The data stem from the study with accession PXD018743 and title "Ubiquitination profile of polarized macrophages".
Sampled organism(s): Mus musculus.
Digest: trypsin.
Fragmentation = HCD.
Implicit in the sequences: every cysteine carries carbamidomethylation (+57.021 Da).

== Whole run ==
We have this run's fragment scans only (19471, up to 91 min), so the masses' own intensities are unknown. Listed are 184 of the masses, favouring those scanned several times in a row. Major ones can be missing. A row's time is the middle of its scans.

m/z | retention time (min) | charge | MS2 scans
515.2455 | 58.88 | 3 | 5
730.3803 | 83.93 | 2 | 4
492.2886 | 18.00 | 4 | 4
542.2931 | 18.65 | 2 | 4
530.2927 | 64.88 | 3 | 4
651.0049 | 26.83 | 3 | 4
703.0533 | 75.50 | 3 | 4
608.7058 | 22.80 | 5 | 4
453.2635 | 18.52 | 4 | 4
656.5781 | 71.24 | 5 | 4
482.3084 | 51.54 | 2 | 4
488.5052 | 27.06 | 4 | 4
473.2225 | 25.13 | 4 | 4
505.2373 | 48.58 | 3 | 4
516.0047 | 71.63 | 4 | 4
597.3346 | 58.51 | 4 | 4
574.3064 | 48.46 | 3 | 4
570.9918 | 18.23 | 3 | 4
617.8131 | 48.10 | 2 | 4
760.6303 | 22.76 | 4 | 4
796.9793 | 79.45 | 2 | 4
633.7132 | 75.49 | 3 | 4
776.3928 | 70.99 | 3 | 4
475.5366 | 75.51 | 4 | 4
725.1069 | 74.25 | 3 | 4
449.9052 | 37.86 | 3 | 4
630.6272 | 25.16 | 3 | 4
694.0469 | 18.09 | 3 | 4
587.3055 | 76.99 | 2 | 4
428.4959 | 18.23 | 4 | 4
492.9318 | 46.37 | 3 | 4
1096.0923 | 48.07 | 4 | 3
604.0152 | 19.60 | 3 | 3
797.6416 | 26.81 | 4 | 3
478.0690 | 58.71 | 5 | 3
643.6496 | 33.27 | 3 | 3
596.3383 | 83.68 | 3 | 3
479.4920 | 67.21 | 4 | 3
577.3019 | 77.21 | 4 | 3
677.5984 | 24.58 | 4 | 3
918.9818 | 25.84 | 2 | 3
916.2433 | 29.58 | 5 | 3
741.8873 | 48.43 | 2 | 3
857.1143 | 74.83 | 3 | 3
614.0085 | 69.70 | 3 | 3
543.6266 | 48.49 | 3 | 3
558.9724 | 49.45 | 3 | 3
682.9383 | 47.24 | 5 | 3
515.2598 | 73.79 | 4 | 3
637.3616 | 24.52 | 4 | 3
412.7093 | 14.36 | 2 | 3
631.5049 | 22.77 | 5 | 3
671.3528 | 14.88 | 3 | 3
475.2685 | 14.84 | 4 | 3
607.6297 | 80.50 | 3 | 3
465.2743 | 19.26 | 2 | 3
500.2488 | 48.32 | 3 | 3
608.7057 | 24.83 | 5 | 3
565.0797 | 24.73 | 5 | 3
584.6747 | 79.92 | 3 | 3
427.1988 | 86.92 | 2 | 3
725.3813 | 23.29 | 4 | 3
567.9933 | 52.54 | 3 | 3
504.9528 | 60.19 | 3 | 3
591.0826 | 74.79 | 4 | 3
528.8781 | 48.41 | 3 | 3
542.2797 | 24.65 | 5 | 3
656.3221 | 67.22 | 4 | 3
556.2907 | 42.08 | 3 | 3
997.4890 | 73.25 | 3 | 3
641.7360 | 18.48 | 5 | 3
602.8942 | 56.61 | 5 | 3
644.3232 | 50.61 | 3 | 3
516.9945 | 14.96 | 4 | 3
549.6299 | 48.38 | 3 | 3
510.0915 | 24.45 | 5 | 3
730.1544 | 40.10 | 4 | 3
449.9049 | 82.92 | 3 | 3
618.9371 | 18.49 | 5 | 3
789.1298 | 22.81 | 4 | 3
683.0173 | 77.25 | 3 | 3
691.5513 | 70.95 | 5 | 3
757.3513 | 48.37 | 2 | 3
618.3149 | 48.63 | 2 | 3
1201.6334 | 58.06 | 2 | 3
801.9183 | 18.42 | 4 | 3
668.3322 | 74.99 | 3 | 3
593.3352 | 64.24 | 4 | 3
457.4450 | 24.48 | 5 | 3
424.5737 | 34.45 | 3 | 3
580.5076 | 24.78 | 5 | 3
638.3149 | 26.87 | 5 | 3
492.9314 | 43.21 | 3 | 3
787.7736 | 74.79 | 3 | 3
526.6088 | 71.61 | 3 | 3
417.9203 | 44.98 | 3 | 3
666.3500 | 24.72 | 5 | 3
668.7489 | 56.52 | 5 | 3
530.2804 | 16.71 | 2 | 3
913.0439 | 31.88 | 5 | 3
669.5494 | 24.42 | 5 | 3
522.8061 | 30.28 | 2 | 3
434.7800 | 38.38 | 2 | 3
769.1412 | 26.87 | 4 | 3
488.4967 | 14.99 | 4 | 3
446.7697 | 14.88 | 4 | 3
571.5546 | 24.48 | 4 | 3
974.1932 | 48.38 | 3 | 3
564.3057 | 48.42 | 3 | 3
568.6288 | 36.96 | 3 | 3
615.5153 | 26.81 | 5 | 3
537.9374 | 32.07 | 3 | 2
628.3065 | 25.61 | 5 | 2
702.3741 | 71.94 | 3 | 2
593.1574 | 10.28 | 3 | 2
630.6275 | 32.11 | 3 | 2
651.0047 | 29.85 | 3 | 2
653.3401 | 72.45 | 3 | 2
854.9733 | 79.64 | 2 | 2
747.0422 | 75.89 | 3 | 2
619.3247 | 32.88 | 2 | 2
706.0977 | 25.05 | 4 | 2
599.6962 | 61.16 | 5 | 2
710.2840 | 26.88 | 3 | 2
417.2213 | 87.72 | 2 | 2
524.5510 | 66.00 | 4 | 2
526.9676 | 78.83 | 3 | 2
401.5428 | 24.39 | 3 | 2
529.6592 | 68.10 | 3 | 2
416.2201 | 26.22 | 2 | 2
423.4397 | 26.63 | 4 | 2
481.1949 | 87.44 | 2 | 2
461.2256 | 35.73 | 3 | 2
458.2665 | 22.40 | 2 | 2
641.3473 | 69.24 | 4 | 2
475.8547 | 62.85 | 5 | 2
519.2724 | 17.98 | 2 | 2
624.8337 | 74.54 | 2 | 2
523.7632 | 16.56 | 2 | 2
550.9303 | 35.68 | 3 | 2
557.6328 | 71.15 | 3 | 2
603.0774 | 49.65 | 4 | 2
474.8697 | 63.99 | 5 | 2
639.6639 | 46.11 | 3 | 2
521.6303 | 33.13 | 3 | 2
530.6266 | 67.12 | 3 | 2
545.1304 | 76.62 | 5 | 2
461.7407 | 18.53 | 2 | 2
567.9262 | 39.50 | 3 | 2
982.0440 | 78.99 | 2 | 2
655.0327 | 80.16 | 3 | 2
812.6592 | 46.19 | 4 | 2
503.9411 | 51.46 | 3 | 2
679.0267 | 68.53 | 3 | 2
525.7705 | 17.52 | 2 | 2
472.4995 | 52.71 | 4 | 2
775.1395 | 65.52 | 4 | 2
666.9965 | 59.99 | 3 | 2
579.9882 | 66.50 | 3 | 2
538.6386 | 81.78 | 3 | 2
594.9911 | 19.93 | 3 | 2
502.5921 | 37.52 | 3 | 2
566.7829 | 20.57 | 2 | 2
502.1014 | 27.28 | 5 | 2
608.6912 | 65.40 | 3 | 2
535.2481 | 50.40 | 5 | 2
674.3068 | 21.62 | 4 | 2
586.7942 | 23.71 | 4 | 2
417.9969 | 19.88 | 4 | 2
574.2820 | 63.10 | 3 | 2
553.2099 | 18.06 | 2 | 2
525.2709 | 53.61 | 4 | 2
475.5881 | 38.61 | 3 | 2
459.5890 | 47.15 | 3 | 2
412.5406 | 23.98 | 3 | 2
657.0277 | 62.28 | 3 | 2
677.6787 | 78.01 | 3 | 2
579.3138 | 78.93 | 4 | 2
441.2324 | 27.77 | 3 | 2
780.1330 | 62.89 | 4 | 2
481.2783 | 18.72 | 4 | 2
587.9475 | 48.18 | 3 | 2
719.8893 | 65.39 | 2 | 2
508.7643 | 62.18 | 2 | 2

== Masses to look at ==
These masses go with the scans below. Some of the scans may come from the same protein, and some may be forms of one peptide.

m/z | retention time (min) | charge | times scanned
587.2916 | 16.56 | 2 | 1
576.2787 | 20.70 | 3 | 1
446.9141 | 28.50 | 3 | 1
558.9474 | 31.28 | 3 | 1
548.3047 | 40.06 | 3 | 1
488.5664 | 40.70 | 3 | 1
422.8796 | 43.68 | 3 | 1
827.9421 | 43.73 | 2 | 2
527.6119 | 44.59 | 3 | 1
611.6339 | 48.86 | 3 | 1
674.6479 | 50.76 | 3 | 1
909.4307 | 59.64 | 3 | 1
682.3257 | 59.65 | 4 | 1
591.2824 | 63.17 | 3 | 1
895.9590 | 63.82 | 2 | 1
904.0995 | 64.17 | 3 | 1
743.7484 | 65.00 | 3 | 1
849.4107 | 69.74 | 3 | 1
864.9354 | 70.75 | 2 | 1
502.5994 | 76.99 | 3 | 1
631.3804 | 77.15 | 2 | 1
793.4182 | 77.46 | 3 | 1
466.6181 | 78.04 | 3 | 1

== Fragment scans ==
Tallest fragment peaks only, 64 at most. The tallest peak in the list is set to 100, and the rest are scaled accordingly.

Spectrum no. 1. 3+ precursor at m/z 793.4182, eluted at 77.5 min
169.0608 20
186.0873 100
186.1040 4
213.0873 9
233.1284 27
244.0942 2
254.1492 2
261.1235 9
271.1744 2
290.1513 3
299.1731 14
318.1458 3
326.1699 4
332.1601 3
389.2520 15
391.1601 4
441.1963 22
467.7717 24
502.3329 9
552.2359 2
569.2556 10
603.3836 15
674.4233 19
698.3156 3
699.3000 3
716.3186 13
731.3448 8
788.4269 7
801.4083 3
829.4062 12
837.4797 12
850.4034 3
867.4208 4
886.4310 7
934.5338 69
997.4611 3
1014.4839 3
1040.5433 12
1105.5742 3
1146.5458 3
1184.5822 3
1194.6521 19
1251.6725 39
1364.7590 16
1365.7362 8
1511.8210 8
Putative IDs:
1. ANLPDLDQFLGPYPYATLK[GG]K (0.98)
What each peak is:
169.0608 20 b2-17
186.0873 100 b2
186.1040 4 none
213.0873 9 int(PD)
233.1284 27 int(PY-28)
244.0942 2 int(DQ)
254.1492 2 none
261.1235 9 int(PY)
271.1744 2 a3
290.1513 3 none
299.1731 14 b3
318.1458 3 int(GPY)
326.1699 4 int(LPD)
332.1601 3 int(PYA)
389.2520 15 y2
391.1601 4 int(DQF)
441.1963 22 int(PDLD)
467.7717 24 y7^2
502.3329 9 y3
552.2359 2 none
569.2556 10 int(PDLDQ)
603.3836 15 y4
674.4233 19 y5
698.3156 3 none
699.3000 3 none
716.3186 13 none
731.3448 8 none
788.4269 7 int(PYATLK[GG])
801.4083 3 none
829.4062 12 none
837.4797 12 y6
850.4034 3 b8-17
867.4208 4 b8
886.4310 7 none
934.5338 69 y7
997.4611 3 b9-17
1014.4839 3 b9
1040.5433 12 y17^2
1105.5742 3 none
1146.5458 3 none
1184.5822 3 b11
1194.6521 19 y9
1251.6725 39 y10
1364.7590 16 y11
1365.7362 8 none
1511.8210 8 y12

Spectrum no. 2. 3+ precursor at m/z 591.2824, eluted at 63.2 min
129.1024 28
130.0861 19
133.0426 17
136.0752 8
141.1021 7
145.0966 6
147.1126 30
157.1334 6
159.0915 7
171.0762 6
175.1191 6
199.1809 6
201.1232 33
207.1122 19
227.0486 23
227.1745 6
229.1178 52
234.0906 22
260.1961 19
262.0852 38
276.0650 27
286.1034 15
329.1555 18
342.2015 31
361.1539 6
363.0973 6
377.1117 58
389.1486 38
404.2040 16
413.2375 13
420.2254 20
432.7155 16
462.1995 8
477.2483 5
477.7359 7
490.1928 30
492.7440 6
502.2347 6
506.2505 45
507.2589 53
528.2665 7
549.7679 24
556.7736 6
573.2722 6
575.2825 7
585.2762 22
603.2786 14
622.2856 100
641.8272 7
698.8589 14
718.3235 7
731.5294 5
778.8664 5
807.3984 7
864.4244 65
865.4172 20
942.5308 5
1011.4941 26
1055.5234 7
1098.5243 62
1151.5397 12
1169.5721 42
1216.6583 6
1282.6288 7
Putative IDs:
1. TCDLLASFK[GG]DSCLK (0.99)
What each peak is:
129.1024 28 y1-18
130.0861 19 y1-17
133.0426 17 immonium C(cam)
136.0752 8 none
141.1021 7 none
145.0966 6 none
147.1126 30 y1
157.1334 6 none
159.0915 7 none
171.0762 6 none
175.1191 6 none
199.1809 6 int(LL-28)
201.1232 33 int(DL-28)
207.1122 19 none
227.0486 23 none
227.1745 6 int(LL)
229.1178 52 int(DL)
234.0906 22 a2
260.1961 19 y2
262.0852 38 b2
276.0650 27 int(CD)
286.1034 15 none
329.1555 18 none
342.2015 31 int(DLL)
361.1539 6 int(SCL)
363.0973 6 int(DSC)
377.1117 58 b3
389.1486 38 int(CDL)
404.2040 16 none
413.2375 13 int(DLLA)
420.2254 20 y3
432.7155 16 y6^2
462.1995 8 a4
477.2483 5 int(SFK[GG])
477.7359 7 none
490.1928 30 b4
492.7440 6 none
502.2347 6 int(CDLL)
506.2505 45 y7^2
507.2589 53 y4
528.2665 7 none
549.7679 24 y8^2
556.7736 6 none
573.2722 6 none
575.2825 7 a5
585.2762 22 y9^2
603.2786 14 b5
622.2856 100 y5
641.8272 7 y10^2
698.8589 14 none
718.3235 7 none
731.5294 5 none
778.8664 5 none
807.3984 7 none
864.4244 65 y6
865.4172 20 none
942.5308 5 none
1011.4941 26 y7
1055.5234 7 none
1098.5243 62 y8
1151.5397 12 y9-18
1169.5721 42 y9
1216.6583 6 none
1282.6288 7 y10

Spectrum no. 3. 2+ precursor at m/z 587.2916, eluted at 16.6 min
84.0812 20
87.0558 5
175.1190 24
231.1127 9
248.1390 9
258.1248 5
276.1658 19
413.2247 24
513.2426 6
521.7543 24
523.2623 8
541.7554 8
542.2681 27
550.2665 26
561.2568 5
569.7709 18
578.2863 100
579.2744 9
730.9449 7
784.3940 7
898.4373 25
Putative IDs:
1. QFNK[GG]EHTR (0.99)
What each peak is:
84.0812 20 none
87.0558 5 immonium N
175.1190 24 y1
231.1127 9 none
248.1390 9 a2
258.1248 5 b2-18
276.1658 19 y2
413.2247 24 y3
513.2426 6 none
521.7543 24 none
523.2623 8 y7^2
541.7554 8 none
542.2681 27 y4
550.2665 26 none
561.2568 5 none
569.7709 18 none
578.2863 100 precursor-18^2
579.2744 9 none
730.9449 7 none
784.3940 7 y5
898.4373 25 y6

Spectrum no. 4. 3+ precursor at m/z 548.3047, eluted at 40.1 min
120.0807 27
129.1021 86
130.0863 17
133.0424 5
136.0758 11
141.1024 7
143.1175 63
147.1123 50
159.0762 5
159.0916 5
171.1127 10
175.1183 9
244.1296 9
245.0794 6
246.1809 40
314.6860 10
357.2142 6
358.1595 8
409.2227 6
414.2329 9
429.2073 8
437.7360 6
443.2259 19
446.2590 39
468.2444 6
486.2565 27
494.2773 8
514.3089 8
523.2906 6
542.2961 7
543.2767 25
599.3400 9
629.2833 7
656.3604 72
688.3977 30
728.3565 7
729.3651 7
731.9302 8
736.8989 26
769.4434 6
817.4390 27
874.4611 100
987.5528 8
Putative IDs:
1. AVKDELLGEK[GG]AEVK (0.99)
What each peak is:
120.0807 27 none
129.1021 86 y1-18
130.0863 17 y1-17
133.0424 5 none
136.0758 11 none
141.1024 7 b3-18^2
143.1175 63 a2
147.1123 50 y1
159.0762 5 none
159.0916 5 none
171.1127 10 b2
175.1183 9 none
244.1296 9 int(KD)
245.0794 6 none
246.1809 40 y2
314.6860 10 none
357.2142 6 y3-18
358.1595 8 int(DEL)
409.2227 6 y6^2
414.2329 9 b4
429.2073 8 int(GEK[GG])
437.7360 6 y7^2
443.2259 19 int(EK[GG]A)
446.2590 39 y4
468.2444 6 none
486.2565 27 int(KDEL)
494.2773 8 y8^2
514.3089 8 none
523.2906 6 none
542.2961 7 precursor-18^3
543.2767 25 b5
599.3400 9 none
629.2833 7 none
656.3604 72 b6
688.3977 30 y5
728.3565 7 none
729.3651 7 none
731.9302 8 none
736.8989 26 y12^2
769.4434 6 b7
817.4390 27 y6
874.4611 100 y7
987.5528 8 y8

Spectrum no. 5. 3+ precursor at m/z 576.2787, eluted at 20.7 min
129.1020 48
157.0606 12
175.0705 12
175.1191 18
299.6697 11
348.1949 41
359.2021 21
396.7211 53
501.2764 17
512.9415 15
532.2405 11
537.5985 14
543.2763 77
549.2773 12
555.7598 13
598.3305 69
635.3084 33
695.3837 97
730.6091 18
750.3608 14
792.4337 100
Putative IDs:
1. SSSPSK[GG]SCPPPPQTR (0.90)
What each peak is:
129.1020 48 none
157.0606 12 b2-18
175.0705 12 b2
175.1191 18 y1
299.6697 11 y5^2
348.1949 41 y6^2
359.2021 21 none
396.7211 53 y7^2
501.2764 17 y4
512.9415 15 none
532.2405 11 none
537.5985 14 none
543.2763 77 none
549.2773 12 none
555.7598 13 none
598.3305 69 y5
635.3084 33 none
695.3837 97 y6
730.6091 18 none
750.3608 14 none
792.4337 100 y7

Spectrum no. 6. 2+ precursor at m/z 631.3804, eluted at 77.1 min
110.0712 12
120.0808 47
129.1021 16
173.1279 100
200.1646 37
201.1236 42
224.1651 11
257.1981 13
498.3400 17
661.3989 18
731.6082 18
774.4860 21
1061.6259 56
Putative IDs:
1. TVSSILYPLLR (0.90)
What each peak is:
110.0712 12 none
120.0808 47 none
129.1021 16 none
173.1279 100 a2
200.1646 37 none
201.1236 42 b2
224.1651 11 none
257.1981 13 none
498.3400 17 y4
661.3989 18 y5
731.6082 18 none
774.4860 21 y6
1061.6259 56 y9

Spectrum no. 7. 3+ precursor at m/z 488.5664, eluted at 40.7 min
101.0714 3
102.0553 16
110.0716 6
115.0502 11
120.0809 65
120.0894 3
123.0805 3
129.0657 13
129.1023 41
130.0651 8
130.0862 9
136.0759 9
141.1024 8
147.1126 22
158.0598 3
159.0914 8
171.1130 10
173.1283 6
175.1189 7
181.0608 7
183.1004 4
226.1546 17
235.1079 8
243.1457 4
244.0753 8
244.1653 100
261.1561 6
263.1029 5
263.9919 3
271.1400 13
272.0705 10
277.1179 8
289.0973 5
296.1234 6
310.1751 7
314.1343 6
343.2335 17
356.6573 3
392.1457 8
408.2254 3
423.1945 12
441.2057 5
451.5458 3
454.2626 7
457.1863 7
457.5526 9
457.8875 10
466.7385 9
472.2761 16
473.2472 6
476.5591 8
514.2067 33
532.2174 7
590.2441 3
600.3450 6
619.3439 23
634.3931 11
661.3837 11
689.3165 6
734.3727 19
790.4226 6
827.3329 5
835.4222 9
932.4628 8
Putative IDs:
1. ECK[GG]PTDFEVPK (0.99)
What each peak is:
101.0714 3 none
102.0553 16 a1
110.0716 6 none
115.0502 11 none
120.0809 65 immonium F
120.0894 3 none
123.0805 3 none
129.0657 13 none
129.1023 41 y1-18
130.0651 8 none
130.0862 9 y1-17
136.0759 9 none
141.1024 8 none
147.1126 22 y1
158.0598 3 none
159.0914 8 none
171.1130 10 none
173.1283 6 none
175.1189 7 none
181.0608 7 none
183.1004 4 none
226.1546 17 y2-18
235.1079 8 int(DF-28)
243.1457 4 none
244.0753 8 none
244.1653 100 y2
261.1561 6 none
263.1029 5 int(DF)
263.9919 3 none
271.1400 13 none
272.0705 10 b2-18
277.1179 8 int(FE)
289.0973 5 none
296.1234 6 int(PTD-18)
310.1751 7 y5^2
314.1343 6 int(PTD)
343.2335 17 y3
356.6573 3 b5-18^2
392.1457 8 int(DFE)
408.2254 3 none
423.1945 12 none
441.2057 5 none
451.5458 3 none
454.2626 7 y4-18
457.1863 7 none
457.5526 9 none
457.8875 10 none
466.7385 9 y8^2
472.2761 16 y4
473.2472 6 none
476.5591 8 none
514.2067 33 b3-18
532.2174 7 b3
590.2441 3 int(PTDFE)
600.3450 6 none
619.3439 23 y5
634.3931 11 none
661.3837 11 none
689.3165 6 int(PTDFEV)
734.3727 19 y6
790.4226 6 none
827.3329 5 b6-18
835.4222 9 y7
932.4628 8 y8

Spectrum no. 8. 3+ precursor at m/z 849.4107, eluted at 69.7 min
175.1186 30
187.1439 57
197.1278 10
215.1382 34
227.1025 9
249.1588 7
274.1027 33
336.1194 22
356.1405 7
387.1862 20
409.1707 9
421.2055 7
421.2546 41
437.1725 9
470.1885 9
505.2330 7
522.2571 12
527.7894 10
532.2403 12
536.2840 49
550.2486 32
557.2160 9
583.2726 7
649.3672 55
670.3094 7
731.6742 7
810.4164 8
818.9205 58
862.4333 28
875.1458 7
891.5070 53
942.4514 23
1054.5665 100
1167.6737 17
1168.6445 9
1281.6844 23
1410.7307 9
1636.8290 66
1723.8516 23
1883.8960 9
Putative IDs:
1. ITGDYLCSPEENIYK[GG]IDFVR (0.99)
What each peak is:
175.1186 30 y1
187.1439 57 a2
197.1278 10 b2-18
215.1382 34 b2
227.1025 9 int(PE)
249.1588 7 none
274.1027 33 int(TGD)
336.1194 22 int(GDY)
356.1405 7 none
387.1862 20 b4
409.1707 9 none
421.2055 7 none
421.2546 41 y3
437.1725 9 none
470.1885 9 int(PEEN)
505.2330 7 none
522.2571 12 a5
527.7894 10 y7^2
532.2403 12 b5-18
536.2840 49 y4
550.2486 32 b5
557.2160 9 none
583.2726 7 int(PEENI)
649.3672 55 y5
670.3094 7 none
731.6742 7 none
810.4164 8 y12-17^2
818.9205 58 y12^2
862.4333 28 y13^2
875.1458 7 none
891.5070 53 y6
942.4514 23 y14^2
1054.5665 100 y7
1167.6737 17 none
1168.6445 9 none
1281.6844 23 y9
1410.7307 9 y10
1636.8290 66 y12
1723.8516 23 y13
1883.8960 9 y14

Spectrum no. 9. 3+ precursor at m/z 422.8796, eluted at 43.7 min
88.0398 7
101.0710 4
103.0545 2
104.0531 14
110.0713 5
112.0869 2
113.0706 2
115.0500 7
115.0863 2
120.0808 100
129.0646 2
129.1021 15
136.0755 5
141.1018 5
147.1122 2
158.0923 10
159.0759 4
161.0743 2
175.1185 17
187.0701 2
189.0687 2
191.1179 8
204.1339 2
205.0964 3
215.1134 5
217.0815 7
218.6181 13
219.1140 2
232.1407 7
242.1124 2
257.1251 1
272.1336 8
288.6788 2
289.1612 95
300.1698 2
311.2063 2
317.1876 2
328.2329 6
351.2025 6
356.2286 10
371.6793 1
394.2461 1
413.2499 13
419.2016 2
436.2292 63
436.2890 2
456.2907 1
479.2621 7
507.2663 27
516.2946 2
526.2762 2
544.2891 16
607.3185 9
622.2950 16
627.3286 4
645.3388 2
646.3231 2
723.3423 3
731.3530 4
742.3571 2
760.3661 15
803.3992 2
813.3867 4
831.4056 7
Putative IDs:
1. K[GG]LGMTDAFGGR (0.99)
What each peak is:
88.0398 7 immonium D
101.0710 4 none
103.0545 2 none
104.0531 14 immonium M
110.0713 5 none
112.0869 2 immonium R-17
113.0706 2 none
115.0500 7 int(GG)
115.0863 2 none
120.0808 100 immonium F
129.0646 2 none
129.1021 15 none
136.0755 5 none
141.1018 5 none
147.1122 2 none
158.0923 10 y1-17
159.0759 4 int(DA-28)
161.0743 2 int(GM-28)
175.1185 17 y1
187.0701 2 int(DA)
189.0687 2 int(GM)
191.1179 8 int(AF-28)
204.1339 2 none
205.0964 3 int(FG)
215.1134 5 y2-17
217.0815 7 int(TD)
218.6181 13 y4^2
219.1140 2 int(AF)
232.1407 7 y2
242.1124 2 none
257.1251 1 none
272.1336 8 y3-17
288.6788 2 none
289.1612 95 y3
300.1698 2 none
311.2063 2 none
317.1876 2 none
328.2329 6 a2
351.2025 6 none
356.2286 10 b2
371.6793 1 b6-18^2
394.2461 1 none
413.2499 13 b3
419.2016 2 y4-17
436.2292 63 y4
436.2890 2 none
456.2907 1 none
479.2621 7 none
507.2663 27 y5
516.2946 2 a4
526.2762 2 b4-18
544.2891 16 b4
607.3185 9 none
622.2950 16 y6
627.3286 4 b5-18
645.3388 2 b5
646.3231 2 none
723.3423 3 y7
731.3530 4 none
742.3571 2 b6-18
760.3661 15 b6
803.3992 2 none
813.3867 4 b7-18
831.4056 7 b7

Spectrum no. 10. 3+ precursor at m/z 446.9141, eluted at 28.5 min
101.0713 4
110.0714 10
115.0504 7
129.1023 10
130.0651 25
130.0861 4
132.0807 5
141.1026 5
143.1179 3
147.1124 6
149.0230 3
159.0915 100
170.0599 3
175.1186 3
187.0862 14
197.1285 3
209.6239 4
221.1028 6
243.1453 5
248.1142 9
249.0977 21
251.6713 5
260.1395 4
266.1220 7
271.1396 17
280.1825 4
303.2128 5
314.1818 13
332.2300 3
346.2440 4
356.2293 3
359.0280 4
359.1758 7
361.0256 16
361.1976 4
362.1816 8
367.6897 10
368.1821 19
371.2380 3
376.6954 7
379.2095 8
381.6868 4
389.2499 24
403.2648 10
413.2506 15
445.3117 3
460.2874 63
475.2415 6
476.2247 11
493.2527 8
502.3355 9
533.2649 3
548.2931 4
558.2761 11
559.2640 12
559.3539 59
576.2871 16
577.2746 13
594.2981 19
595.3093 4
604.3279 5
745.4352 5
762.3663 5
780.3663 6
Putative IDs:
1. QHINTWVAK[GG]K (0.99)
What each peak is:
101.0713 4 a1
110.0714 10 immonium H
115.0504 7 none
129.1023 10 y1-18
130.0651 25 none
130.0861 4 y1-17
132.0807 5 none
141.1026 5 none
143.1179 3 none
147.1124 6 y1
149.0230 3 none
159.0915 100 immonium W
170.0599 3 none
175.1186 3 none
187.0862 14 none
197.1285 3 none
209.6239 4 none
221.1028 6 none
243.1453 5 none
248.1142 9 b2-18
249.0977 21 b2-17
251.6713 5 none
260.1395 4 none
266.1220 7 b2
271.1396 17 none
280.1825 4 y4^2
303.2128 5 none
314.1818 13 int(AK[GG])
332.2300 3 none
346.2440 4 none
356.2293 3 none
359.0280 4 none
359.1758 7 none
361.0256 16 none
361.1976 4 b3-18
362.1816 8 b3-17
367.6897 10 none
368.1821 19 none
371.2380 3 y2-18
376.6954 7 none
379.2095 8 b3
381.6868 4 b6-18^2
389.2499 24 y2
403.2648 10 none
413.2506 15 int(VAK[GG])
445.3117 3 none
460.2874 63 y3
475.2415 6 b4-18
476.2247 11 b4-17
493.2527 8 b4
502.3355 9 none
533.2649 3 none
548.2931 4 none
558.2761 11 none
559.2640 12 none
559.3539 59 y4
576.2871 16 b5-18
577.2746 13 b5-17
594.2981 19 b5
595.3093 4 none
604.3279 5 none
745.4352 5 y5
762.3663 5 b6-18
780.3663 6 none

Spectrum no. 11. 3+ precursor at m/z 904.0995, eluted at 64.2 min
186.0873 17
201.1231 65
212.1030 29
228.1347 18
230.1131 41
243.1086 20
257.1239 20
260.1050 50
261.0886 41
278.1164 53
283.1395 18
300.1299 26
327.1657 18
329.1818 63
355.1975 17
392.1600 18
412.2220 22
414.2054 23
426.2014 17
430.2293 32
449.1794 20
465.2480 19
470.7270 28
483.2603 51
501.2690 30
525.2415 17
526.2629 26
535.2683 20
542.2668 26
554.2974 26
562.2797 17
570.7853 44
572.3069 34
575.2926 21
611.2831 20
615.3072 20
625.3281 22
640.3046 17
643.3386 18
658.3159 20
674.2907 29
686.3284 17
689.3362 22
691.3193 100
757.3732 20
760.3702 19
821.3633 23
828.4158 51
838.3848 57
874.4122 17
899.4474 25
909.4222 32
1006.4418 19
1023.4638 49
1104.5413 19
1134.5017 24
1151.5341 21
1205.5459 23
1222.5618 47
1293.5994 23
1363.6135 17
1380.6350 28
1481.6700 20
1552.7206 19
Putative IDs:
1. TVQTAAANAASTAATSAAQNAFK[GG]GNQM (0.99)
What each peak is:
186.0873 17 int(AN)
201.1231 65 b2
212.1030 29 int(QT-18)
228.1347 18 int(VQ)
230.1131 41 int(QT)
243.1086 20 int(QN)
257.1239 20 int(AAN)
260.1050 50 y2-18
261.0886 41 y2-17
278.1164 53 y2
283.1395 18 none
300.1299 26 int(GNQ)
327.1657 18 none
329.1818 63 b3
355.1975 17 none
392.1600 18 y3
412.2220 22 b4-18
414.2054 23 none
426.2014 17 none
430.2293 32 b4
449.1794 20 y4
465.2480 19 none
470.7270 28 none
483.2603 51 b5-18
501.2690 30 b5
525.2415 17 none
526.2629 26 none
535.2683 20 none
542.2668 26 int(K[GG]GNQ)
554.2974 26 b6-18
562.2797 17 none
570.7853 44 none
572.3069 34 b6
575.2926 21 int(NAFK[GG])
611.2831 20 none
615.3072 20 none
625.3281 22 b7-18
640.3046 17 none
643.3386 18 b7
658.3159 20 none
674.2907 29 y5-17
686.3284 17 none
689.3362 22 none
691.3193 100 y5
757.3732 20 b8
760.3702 19 none
821.3633 23 y6-17
828.4158 51 b9
838.3848 57 y6
874.4122 17 none
899.4474 25 b10
909.4222 32 y7
1006.4418 19 y8-17
1023.4638 49 y8
1104.5413 19 none
1134.5017 24 y9-17
1151.5341 21 y9
1205.5459 23 y10-17
1222.5618 47 y10
1293.5994 23 y11
1363.6135 17 y12-17
1380.6350 28 y12
1481.6700 20 y13
1552.7206 19 y14

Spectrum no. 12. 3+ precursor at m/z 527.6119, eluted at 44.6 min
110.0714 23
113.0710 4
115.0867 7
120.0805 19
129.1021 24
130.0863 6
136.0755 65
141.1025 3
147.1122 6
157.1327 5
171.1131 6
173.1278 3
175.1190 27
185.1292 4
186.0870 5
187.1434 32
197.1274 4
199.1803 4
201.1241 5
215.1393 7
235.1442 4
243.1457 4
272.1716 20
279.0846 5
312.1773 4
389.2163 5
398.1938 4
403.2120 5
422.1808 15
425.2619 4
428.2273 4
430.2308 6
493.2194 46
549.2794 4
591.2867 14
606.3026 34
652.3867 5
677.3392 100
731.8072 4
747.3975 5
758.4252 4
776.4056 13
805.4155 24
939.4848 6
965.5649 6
Putative IDs:
1. TLK[GG]GQYVALACSR (0.99)
What each peak is:
110.0714 23 none
113.0710 4 none
115.0867 7 none
120.0805 19 none
129.1021 24 none
130.0863 6 none
136.0755 65 immonium Y
141.1025 3 none
147.1122 6 none
157.1327 5 int(AL-28)
171.1131 6 int(VA)
173.1278 3 none
175.1190 27 y1
185.1292 4 int(AL)
186.0870 5 int(GQ)
187.1434 32 a2
197.1274 4 b2-18
199.1803 4 none
201.1241 5 none
215.1393 7 b2
235.1442 4 none
243.1457 4 none
272.1716 20 none
279.0846 5 none
312.1773 4 none
389.2163 5 none
398.1938 4 none
403.2120 5 b6^2
422.1808 15 y3
425.2619 4 none
428.2273 4 int(K[GG]GQ)
430.2308 6 none
493.2194 46 y4
549.2794 4 none
591.2867 14 int(K[GG]GQY)
606.3026 34 y5
652.3867 5 none
677.3392 100 y6
731.8072 4 none
747.3975 5 none
758.4252 4 none
776.4056 13 y7
805.4155 24 b6
939.4848 6 none
965.5649 6 none

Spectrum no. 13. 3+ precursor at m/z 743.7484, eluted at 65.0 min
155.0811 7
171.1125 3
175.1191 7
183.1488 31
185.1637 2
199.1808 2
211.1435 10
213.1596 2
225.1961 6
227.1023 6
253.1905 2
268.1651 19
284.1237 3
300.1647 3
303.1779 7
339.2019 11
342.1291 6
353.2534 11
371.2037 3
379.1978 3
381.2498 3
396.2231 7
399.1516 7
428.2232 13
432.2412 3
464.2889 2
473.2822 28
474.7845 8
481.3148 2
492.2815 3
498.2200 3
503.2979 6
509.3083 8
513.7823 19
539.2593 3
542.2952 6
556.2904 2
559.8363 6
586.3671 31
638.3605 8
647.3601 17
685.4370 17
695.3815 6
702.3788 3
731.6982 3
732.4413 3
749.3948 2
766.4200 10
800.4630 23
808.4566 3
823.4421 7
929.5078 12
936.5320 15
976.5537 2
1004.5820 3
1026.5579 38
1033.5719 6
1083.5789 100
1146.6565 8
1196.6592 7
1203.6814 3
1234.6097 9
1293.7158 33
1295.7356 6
Putative IDs:
1. LGPLQGK[GG]QPIGPEDVLGLQR (0.99)
What each peak is:
155.0811 7 int(GP)
171.1125 3 b2
175.1191 7 y1
183.1488 31 int(PL-28)
185.1637 2 int(VL-28)
199.1808 2 none
211.1435 10 int(PL)
213.1596 2 int(VL)
225.1961 6 none
227.1023 6 int(PE)
253.1905 2 none
268.1651 19 b3
284.1237 3 int(GPE)
300.1647 3 int(GK[GG])
303.1779 7 y2
339.2019 11 int(PLQ)
342.1291 6 int(PED)
353.2534 11 a4
371.2037 3 int(K[GG]Q)
379.1978 3 none
381.2498 3 b4
396.2231 7 b7-17^2
399.1516 7 int(GPED)
428.2232 13 int(QGK[GG])
432.2412 3 none
464.2889 2 none
473.2822 28 y4
474.7845 8 none
481.3148 2 a5
492.2815 3 b5-17
498.2200 3 none
503.2979 6 none
509.3083 8 b5
513.7823 19 y9^2
539.2593 3 none
542.2952 6 y10^2
556.2904 2 none
559.8363 6 none
586.3671 31 y5
638.3605 8 y12-18^2
647.3601 17 y12^2
685.4370 17 y6
695.3815 6 none
702.3788 3 y13-18^2
731.6982 3 none
732.4413 3 none
749.3948 2 none
766.4200 10 int(PLQGK[GG]Q)
800.4630 23 y7
808.4566 3 none
823.4421 7 none
929.5078 12 y8
936.5320 15 b8
976.5537 2 none
1004.5820 3 none
1026.5579 38 y9
1033.5719 6 b9
1083.5789 100 y10
1146.6565 8 b10
1196.6592 7 y11
1203.6814 3 b11
1234.6097 9 none
1293.7158 33 y12
1295.7356 6 none

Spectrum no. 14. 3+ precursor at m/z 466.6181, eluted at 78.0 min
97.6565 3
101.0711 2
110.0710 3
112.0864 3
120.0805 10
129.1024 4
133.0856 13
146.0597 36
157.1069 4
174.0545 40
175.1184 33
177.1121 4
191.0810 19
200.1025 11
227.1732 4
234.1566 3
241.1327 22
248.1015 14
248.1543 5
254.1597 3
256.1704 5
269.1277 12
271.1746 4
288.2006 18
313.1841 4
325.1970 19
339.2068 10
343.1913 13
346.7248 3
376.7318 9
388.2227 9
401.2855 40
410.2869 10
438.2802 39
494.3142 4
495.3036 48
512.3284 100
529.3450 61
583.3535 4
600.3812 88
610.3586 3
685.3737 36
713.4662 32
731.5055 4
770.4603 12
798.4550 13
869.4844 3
Putative IDs:
1. RPALGW[Trp->Kynurenin]LAQLLR (0.90)
What each peak is:
97.6565 3 none
101.0711 2 immonium Q
110.0710 3 none
112.0864 3 immonium R-17
120.0805 10 none
129.1024 4 none
133.0856 13 none
146.0597 36 none
157.1069 4 y1-18
174.0545 40 none
175.1184 33 y1
177.1121 4 none
191.0810 19 none
200.1025 11 int(AQ)
227.1732 4 int(LL)
234.1566 3 none
241.1327 22 none
248.1015 14 int(GW[Trp->Kynurenin])
248.1543 5 b5^2
254.1597 3 b2
256.1704 5 none
269.1277 12 none
271.1746 4 y2-17
288.2006 18 y2
313.1841 4 int(LAQ)
325.1970 19 b3
339.2068 10 none
343.1913 13 b6^2
346.7248 3 none
376.7318 9 none
388.2227 9 none
401.2855 40 y3
410.2869 10 a4
438.2802 39 b4
494.3142 4 none
495.3036 48 b5
512.3284 100 none
529.3450 61 y4
583.3535 4 y5-17
600.3812 88 y5
610.3586 3 none
685.3737 36 b6
713.4662 32 y6
731.5055 4 none
770.4603 12 a7
798.4550 13 b7
869.4844 3 none

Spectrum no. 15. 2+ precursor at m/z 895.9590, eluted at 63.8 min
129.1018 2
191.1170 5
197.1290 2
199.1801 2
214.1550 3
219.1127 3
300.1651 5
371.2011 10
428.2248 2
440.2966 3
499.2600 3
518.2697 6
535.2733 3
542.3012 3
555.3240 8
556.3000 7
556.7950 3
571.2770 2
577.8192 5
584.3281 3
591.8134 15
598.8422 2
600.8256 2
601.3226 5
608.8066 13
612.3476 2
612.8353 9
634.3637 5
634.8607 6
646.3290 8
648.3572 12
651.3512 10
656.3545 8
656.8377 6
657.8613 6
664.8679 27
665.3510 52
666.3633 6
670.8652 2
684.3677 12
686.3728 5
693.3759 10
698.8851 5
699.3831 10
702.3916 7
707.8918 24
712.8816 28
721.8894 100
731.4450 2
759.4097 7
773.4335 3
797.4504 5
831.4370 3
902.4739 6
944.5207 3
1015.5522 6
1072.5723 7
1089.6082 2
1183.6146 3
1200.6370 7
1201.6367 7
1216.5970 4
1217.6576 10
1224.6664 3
Putative IDs: none found

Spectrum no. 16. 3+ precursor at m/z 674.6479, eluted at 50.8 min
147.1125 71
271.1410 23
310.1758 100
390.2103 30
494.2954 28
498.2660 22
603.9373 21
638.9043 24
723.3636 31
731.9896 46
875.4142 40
Putative IDs:
1. FK[GG]LEENYNM[Oxidation]NDALYK (0.90)
What each peak is:
147.1125 71 y1
271.1410 23 none
310.1758 100 y2
390.2103 30 b2
494.2954 28 y4
498.2660 22 none
603.9373 21 none
638.9043 24 none
723.3636 31 y6
731.9896 46 none
875.4142 40 b6

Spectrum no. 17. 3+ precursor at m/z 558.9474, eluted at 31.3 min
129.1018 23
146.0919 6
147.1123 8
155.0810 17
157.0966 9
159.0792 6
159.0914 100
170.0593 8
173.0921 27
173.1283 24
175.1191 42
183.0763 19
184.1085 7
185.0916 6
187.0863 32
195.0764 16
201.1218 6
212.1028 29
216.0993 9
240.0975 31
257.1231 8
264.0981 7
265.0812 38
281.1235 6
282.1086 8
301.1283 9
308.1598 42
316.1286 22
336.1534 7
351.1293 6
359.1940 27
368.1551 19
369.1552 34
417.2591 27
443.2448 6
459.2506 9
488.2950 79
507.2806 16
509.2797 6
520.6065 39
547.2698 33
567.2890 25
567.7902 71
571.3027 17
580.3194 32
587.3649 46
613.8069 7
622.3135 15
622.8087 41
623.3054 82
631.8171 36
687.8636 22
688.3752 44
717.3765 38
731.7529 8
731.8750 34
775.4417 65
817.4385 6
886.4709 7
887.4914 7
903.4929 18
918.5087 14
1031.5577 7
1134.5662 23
Putative IDs:
1. EAWEQQQSTVAK[GG]R (0.90)
What each peak is:
129.1018 23 none
146.0919 6 none
147.1123 8 none
155.0810 17 none
157.0966 9 none
159.0792 6 none
159.0914 100 immonium W
170.0593 8 none
173.0921 27 a2
173.1283 24 none
175.1191 42 y1
183.0763 19 b2-18
184.1085 7 none
185.0916 6 none
187.0863 32 none
195.0764 16 none
201.1218 6 none
212.1028 29 none
216.0993 9 none
240.0975 31 none
257.1231 8 none
264.0981 7 none
265.0812 38 none
281.1235 6 none
282.1086 8 none
301.1283 9 none
308.1598 42 none
316.1286 22 none
336.1534 7 none
351.1293 6 none
359.1940 27 int(STVA)
368.1551 19 none
369.1552 34 b3-18
417.2591 27 y2
443.2448 6 y7-18^2
459.2506 9 none
488.2950 79 y3
507.2806 16 y8-18^2
509.2797 6 none
520.6065 39 none
547.2698 33 none
567.2890 25 none
567.7902 71 none
571.3027 17 y9-18^2
580.3194 32 y9^2
587.3649 46 y4
613.8069 7 none
622.3135 15 none
622.8087 41 none
623.3054 82 none
631.8171 36 none
687.8636 22 none
688.3752 44 none
717.3765 38 none
731.7529 8 none
731.8750 34 none
775.4417 65 y6
817.4385 6 none
886.4709 7 y7-17
887.4914 7 none
903.4929 18 y7
918.5087 14 none
1031.5577 7 y8
1134.5662 23 none

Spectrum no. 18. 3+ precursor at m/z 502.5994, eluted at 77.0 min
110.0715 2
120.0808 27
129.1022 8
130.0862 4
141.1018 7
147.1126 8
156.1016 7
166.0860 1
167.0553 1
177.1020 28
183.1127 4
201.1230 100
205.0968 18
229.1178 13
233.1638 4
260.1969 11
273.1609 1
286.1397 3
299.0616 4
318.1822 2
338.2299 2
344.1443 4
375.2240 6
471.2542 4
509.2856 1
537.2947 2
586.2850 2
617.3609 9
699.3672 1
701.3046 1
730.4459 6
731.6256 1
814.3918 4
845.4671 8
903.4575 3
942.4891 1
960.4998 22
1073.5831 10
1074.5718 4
Putative IDs:
1. DIGFLDDLK[GG]DLK (0.99)
What each peak is:
110.0715 2 none
120.0808 27 immonium F
129.1022 8 y1-18
130.0862 4 y1-17
141.1018 7 none
147.1126 8 y1
156.1016 7 none
166.0860 1 none
167.0553 1 none
177.1020 28 int(GF-28)
183.1127 4 none
201.1230 100 a2
205.0968 18 int(GF)
229.1178 13 b2
233.1638 4 none
260.1969 11 y2
273.1609 1 none
286.1397 3 b3
299.0616 4 none
318.1822 2 int(IGF)
338.2299 2 none
344.1443 4 int(LDD)
375.2240 6 y3
471.2542 4 int(DLK[GG])
509.2856 1 none
537.2947 2 y8^2
586.2850 2 int(DDLK[GG])
617.3609 9 y4
699.3672 1 none
701.3046 1 none
730.4459 6 y5
731.6256 1 none
814.3918 4 none
845.4671 8 y6
903.4575 3 none
942.4891 1 y7-18
960.4998 22 y7
1073.5831 10 y8
1074.5718 4 none

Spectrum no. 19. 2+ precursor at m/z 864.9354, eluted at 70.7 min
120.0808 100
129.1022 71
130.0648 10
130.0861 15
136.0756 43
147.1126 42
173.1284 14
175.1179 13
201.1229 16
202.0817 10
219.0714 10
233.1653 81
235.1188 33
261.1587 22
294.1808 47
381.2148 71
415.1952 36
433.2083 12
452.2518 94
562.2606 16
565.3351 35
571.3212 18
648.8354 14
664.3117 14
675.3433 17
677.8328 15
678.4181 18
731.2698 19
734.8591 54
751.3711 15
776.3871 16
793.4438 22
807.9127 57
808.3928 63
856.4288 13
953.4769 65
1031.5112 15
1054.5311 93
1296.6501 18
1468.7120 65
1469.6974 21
Putative IDs:
1. LFGDK[GG]TCDLLASFK (0.99)
What each peak is:
120.0808 100 immonium F
129.1022 71 y1-18
130.0648 10 none
130.0861 15 y1-17
136.0756 43 none
147.1126 42 y1
173.1284 14 none
175.1179 13 none
201.1229 16 none
202.0817 10 none
219.0714 10 none
233.1653 81 a2
235.1188 33 none
261.1587 22 b2
294.1808 47 y2
381.2148 71 y3
415.1952 36 b4-18
433.2083 12 b4
452.2518 94 y4
562.2606 16 int(FGDK[GG])
565.3351 35 y5
571.3212 18 none
648.8354 14 y10^2
664.3117 14 none
675.3433 17 b5
677.8328 15 none
678.4181 18 y6
731.2698 19 none
734.8591 54 y12^2
751.3711 15 none
776.3871 16 b6
793.4438 22 y7
807.9127 57 none
808.3928 63 y13^2
856.4288 13 precursor-17^2
953.4769 65 y8
1031.5112 15 none
1054.5311 93 y9
1296.6501 18 y10
1468.7120 65 y12
1469.6974 21 none

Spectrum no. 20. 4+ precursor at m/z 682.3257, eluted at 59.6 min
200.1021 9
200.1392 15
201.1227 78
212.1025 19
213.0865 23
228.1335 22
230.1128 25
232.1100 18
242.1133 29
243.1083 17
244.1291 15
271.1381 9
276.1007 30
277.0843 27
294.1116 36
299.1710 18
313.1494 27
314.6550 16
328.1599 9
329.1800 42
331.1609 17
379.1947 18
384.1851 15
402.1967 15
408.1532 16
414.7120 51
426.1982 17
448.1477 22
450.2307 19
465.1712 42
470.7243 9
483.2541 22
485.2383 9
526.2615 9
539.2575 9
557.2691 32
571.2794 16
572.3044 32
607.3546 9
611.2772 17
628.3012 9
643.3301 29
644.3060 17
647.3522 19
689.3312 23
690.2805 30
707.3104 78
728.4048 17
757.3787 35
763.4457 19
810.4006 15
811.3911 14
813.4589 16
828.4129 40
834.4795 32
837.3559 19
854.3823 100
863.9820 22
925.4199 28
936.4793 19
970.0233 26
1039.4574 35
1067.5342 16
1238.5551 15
Compared with scan 11, the neutral mass is about 16.00 Da heavier. Shared peaks include that scan's b2, b3, b6, b7, b8 and b9. Moved by the same mass: that scan's y2 to 294.1116, y3 to 408.1532, y4 to 465.1712, y5 to 707.3104, y6 to 854.3823.
Putative IDs:
1. TVQTAAANAASTAATSAAQNAFK[GG]GNQM[Oxidation] (0.99)
What each peak is:
200.1021 9 int(AQ)
200.1392 15 int(VQ-28)
201.1227 78 b2
212.1025 19 none
213.0865 23 none
228.1335 22 int(VQ)
230.1128 25 y2-64
232.1100 18 none
242.1133 29 none
243.1083 17 int(QN)
244.1291 15 int(TAA)
271.1381 9 int(AAQ)
276.1007 30 y2-18
277.0843 27 y2-17
294.1116 36 y2
299.1710 18 none
313.1494 27 none
314.6550 16 none
328.1599 9 int(AAAN)
329.1800 42 b3
331.1609 17 int(AAST)
379.1947 18 none
384.1851 15 none
402.1967 15 none
408.1532 16 y3
414.7120 51 none
426.1982 17 none
448.1477 22 y4-17
450.2307 19 none
465.1712 42 y4
470.7243 9 none
483.2541 22 b5-18
485.2383 9 none
526.2615 9 none
539.2575 9 none
557.2691 32 none
571.2794 16 none
572.3044 32 b6
607.3546 9 none
611.2772 17 y10-17^2
628.3012 9 none
643.3301 29 b7
644.3060 17 none
647.3522 19 none
689.3312 23 none
690.2805 30 y5-17
707.3104 78 y5
728.4048 17 none
757.3787 35 b8
763.4457 19 none
810.4006 15 b9-18
811.3911 14 b9-17
813.4589 16 none
828.4129 40 b9
834.4795 32 none
837.3559 19 y6-17
854.3823 100 y6
863.9820 22 none
925.4199 28 y7
936.4793 19 none
970.0233 26 none
1039.4574 35 y8
1067.5342 16 none
1238.5551 15 y10

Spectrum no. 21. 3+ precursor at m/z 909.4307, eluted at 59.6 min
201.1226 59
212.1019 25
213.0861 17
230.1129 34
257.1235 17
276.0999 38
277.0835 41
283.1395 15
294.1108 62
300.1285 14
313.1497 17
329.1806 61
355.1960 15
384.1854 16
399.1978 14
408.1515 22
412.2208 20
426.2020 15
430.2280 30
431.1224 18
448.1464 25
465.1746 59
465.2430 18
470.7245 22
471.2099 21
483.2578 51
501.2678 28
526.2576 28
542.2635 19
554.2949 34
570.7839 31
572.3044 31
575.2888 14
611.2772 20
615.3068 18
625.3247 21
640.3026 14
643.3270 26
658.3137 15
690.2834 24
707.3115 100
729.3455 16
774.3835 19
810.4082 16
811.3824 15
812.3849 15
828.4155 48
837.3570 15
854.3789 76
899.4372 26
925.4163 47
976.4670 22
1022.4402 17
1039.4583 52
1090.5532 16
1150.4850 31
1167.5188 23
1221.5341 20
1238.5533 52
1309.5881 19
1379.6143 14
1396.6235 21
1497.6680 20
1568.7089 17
The same neutral mass as scan 20, at another charge and at about the same time. Shared peaks include that scan's y2, y3, y4, y5, y6, y7, y8 and y10.
Putative IDs:
1. TVQTAAANAASTAATSAAQNAFK[GG]GNQM[Oxidation] (0.99)
What each peak is:
201.1226 59 b2
212.1019 25 none
213.0861 17 none
230.1129 34 y2-64
257.1235 17 int(AAN)
276.0999 38 y2-18
277.0835 41 y2-17
283.1395 15 none
294.1108 62 y2
300.1285 14 int(GNQ)
313.1497 17 none
329.1806 61 b3
355.1960 15 none
384.1854 16 none
399.1978 14 none
408.1515 22 y3
412.2208 20 b4-18
426.2020 15 none
430.2280 30 b4
431.1224 18 none
448.1464 25 y4-17
465.1746 59 y4
465.2430 18 none
470.7245 22 none
471.2099 21 none
483.2578 51 b5-18
501.2678 28 b5
526.2576 28 none
542.2635 19 int(K[GG]GNQ)
554.2949 34 b6-18
570.7839 31 none
572.3044 31 b6
575.2888 14 int(NAFK[GG])
611.2772 20 none
615.3068 18 none
625.3247 21 b7-18
640.3026 14 none
643.3270 26 none
658.3137 15 none
690.2834 24 y5-17
707.3115 100 y5
729.3455 16 none
774.3835 19 none
810.4082 16 b9-18
811.3824 15 none
812.3849 15 none
828.4155 48 b9
837.3570 15 y6-17
854.3789 76 y6
899.4372 26 none
925.4163 47 y7
976.4670 22 none
1022.4402 17 y8-17
1039.4583 52 y8
1090.5532 16 none
1150.4850 31 y9-17
1167.5188 23 y9
1221.5341 20 y10-17
1238.5533 52 y10
1309.5881 19 y11
1379.6143 14 none
1396.6235 21 y12
1497.6680 20 y13
1568.7089 17 y14

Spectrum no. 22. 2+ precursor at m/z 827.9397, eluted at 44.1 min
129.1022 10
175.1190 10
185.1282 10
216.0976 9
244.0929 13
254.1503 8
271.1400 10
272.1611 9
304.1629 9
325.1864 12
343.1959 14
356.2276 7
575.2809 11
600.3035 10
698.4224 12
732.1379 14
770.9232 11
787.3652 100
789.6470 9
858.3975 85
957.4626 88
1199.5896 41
Putative IDs:
1. ALSALK[GG]VAPDAAEER (0.99)
What each peak is:
129.1022 10 none
175.1190 10 y1
185.1282 10 b2
216.0976 9 none
244.0929 13 none
254.1503 8 b3-18
271.1400 10 none
272.1611 9 b3
304.1629 9 y2
325.1864 12 b4-18
343.1959 14 b4
356.2276 7 int(LK[GG])
575.2809 11 y5
600.3035 10 y10^2
698.4224 12 b6
732.1379 14 none
770.9232 11 none
787.3652 100 y7
789.6470 9 none
858.3975 85 y8
957.4626 88 y9
1199.5896 41 y10

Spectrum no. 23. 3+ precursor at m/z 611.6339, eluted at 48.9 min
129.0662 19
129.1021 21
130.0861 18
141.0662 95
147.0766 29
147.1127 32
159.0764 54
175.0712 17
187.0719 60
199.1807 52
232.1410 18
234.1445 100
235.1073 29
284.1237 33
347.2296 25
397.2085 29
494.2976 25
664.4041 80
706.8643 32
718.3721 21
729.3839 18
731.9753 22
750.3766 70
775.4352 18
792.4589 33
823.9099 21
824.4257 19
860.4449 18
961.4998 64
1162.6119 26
Putative IDs:
1. ADFSGM[Oxidation]SSK[GG]QGLFLSK (0.99)
What each peak is:
129.0662 19 none
129.1021 21 y1-18
130.0861 18 y1-17
141.0662 95 none
147.0766 29 int(SS-28)
147.1127 32 y1
159.0764 54 a2
175.0712 17 int(SS)
187.0719 60 b2
199.1807 52 none
232.1410 18 none
234.1445 100 y2
235.1073 29 int(FS)
284.1237 33 none
347.2296 25 y3
397.2085 29 none
494.2976 25 y4
664.4041 80 y6
706.8643 32 y12^2
718.3721 21 none
729.3839 18 none
731.9753 22 none
750.3766 70 y13^2
775.4352 18 y7-17
792.4589 33 y7
823.9099 21 y14^2
824.4257 19 none
860.4449 18 none
961.4998 64 none
1162.6119 26 none

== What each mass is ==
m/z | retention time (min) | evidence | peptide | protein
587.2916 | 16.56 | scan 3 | QFNK[GG]EHTR | Serpinb6
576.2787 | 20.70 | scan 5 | SSSPSK[GG]SCPPPPQTR | Rtp4
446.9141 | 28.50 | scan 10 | QHINTWVAK[GG]K | Serpinb6
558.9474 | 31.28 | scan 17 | EAWEQQQSTVAK[GG]R | Nop9
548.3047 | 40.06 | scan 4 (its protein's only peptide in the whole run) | AVKDELLGEK[GG]AEVK | Nfic (rests on one peptide)
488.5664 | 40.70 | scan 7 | ECK[GG]PTDFEVPK | Nop9
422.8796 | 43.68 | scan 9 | K[GG]LGMTDAFGGR | Serpinb6
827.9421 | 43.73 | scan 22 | ALSALK[GG]VAPDAAEER | Nop9
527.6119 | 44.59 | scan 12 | TLK[GG]GQYVALACSR | Nop9
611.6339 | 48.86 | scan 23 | ADFSGM[Oxidation]SSK[GG]QGLFLSK | Serpinb6
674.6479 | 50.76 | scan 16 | FK[GG]LEENYNM[Oxidation]NDALYK | Serpinb6
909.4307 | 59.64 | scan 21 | TVQTAAANAASTAATSAAQNAFK[GG]GNQM[Oxidation] | Scamp1
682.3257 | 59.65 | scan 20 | TVQTAAANAASTAATSAAQNAFK[GG]GNQM[Oxidation] | Scamp1
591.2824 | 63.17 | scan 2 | TCDLLASFK[GG]DSCLK | Serpinb6
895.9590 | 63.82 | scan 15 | no label | -
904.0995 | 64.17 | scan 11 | TVQTAAANAASTAATSAAQNAFK[GG]GNQM | Scamp1
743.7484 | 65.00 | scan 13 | LGPLQGK[GG]QPIGPEDVLGLQR | Unc119
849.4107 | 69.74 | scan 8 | ITGDYLCSPEENIYK[GG]IDFVR | Unc119
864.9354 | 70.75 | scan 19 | LFGDK[GG]TCDLLASFK | Serpinb6
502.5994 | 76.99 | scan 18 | DIGFLDDLK[GG]DLK | Pus10
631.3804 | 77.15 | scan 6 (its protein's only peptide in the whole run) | TVSSILYPLLR | Shprh (rests on one peptide)
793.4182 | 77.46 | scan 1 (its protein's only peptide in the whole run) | ANLPDLDQFLGPYPYATLK[GG]K | Aar2 (rests on one peptide)
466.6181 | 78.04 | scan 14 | RPALGW[Trp->Kynurenin]LAQLLR | Zfpl1

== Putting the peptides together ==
- Scans 2, 3, 9, 10, 16, 19 and 23: 7 peptides of Serpin B6 (Serpinb6, Q60854). These scans cover residues 96-114, 134-143, 178-185 and 276-316 of its 378 residues.
- Scans 7, 12, 17 and 22: 4 peptides of Nucleolar protein 9 (Nop9, Q8BMC4). These scans cover residues 68-82, 241-251, 547-559 and 614-626 of its 636 residues.
- Scans 8 and 13: 2 peptides of Protein unc-119 homolog A (Unc119, Q9Z2R6). These scans cover residues 51-90 of its 240 residues.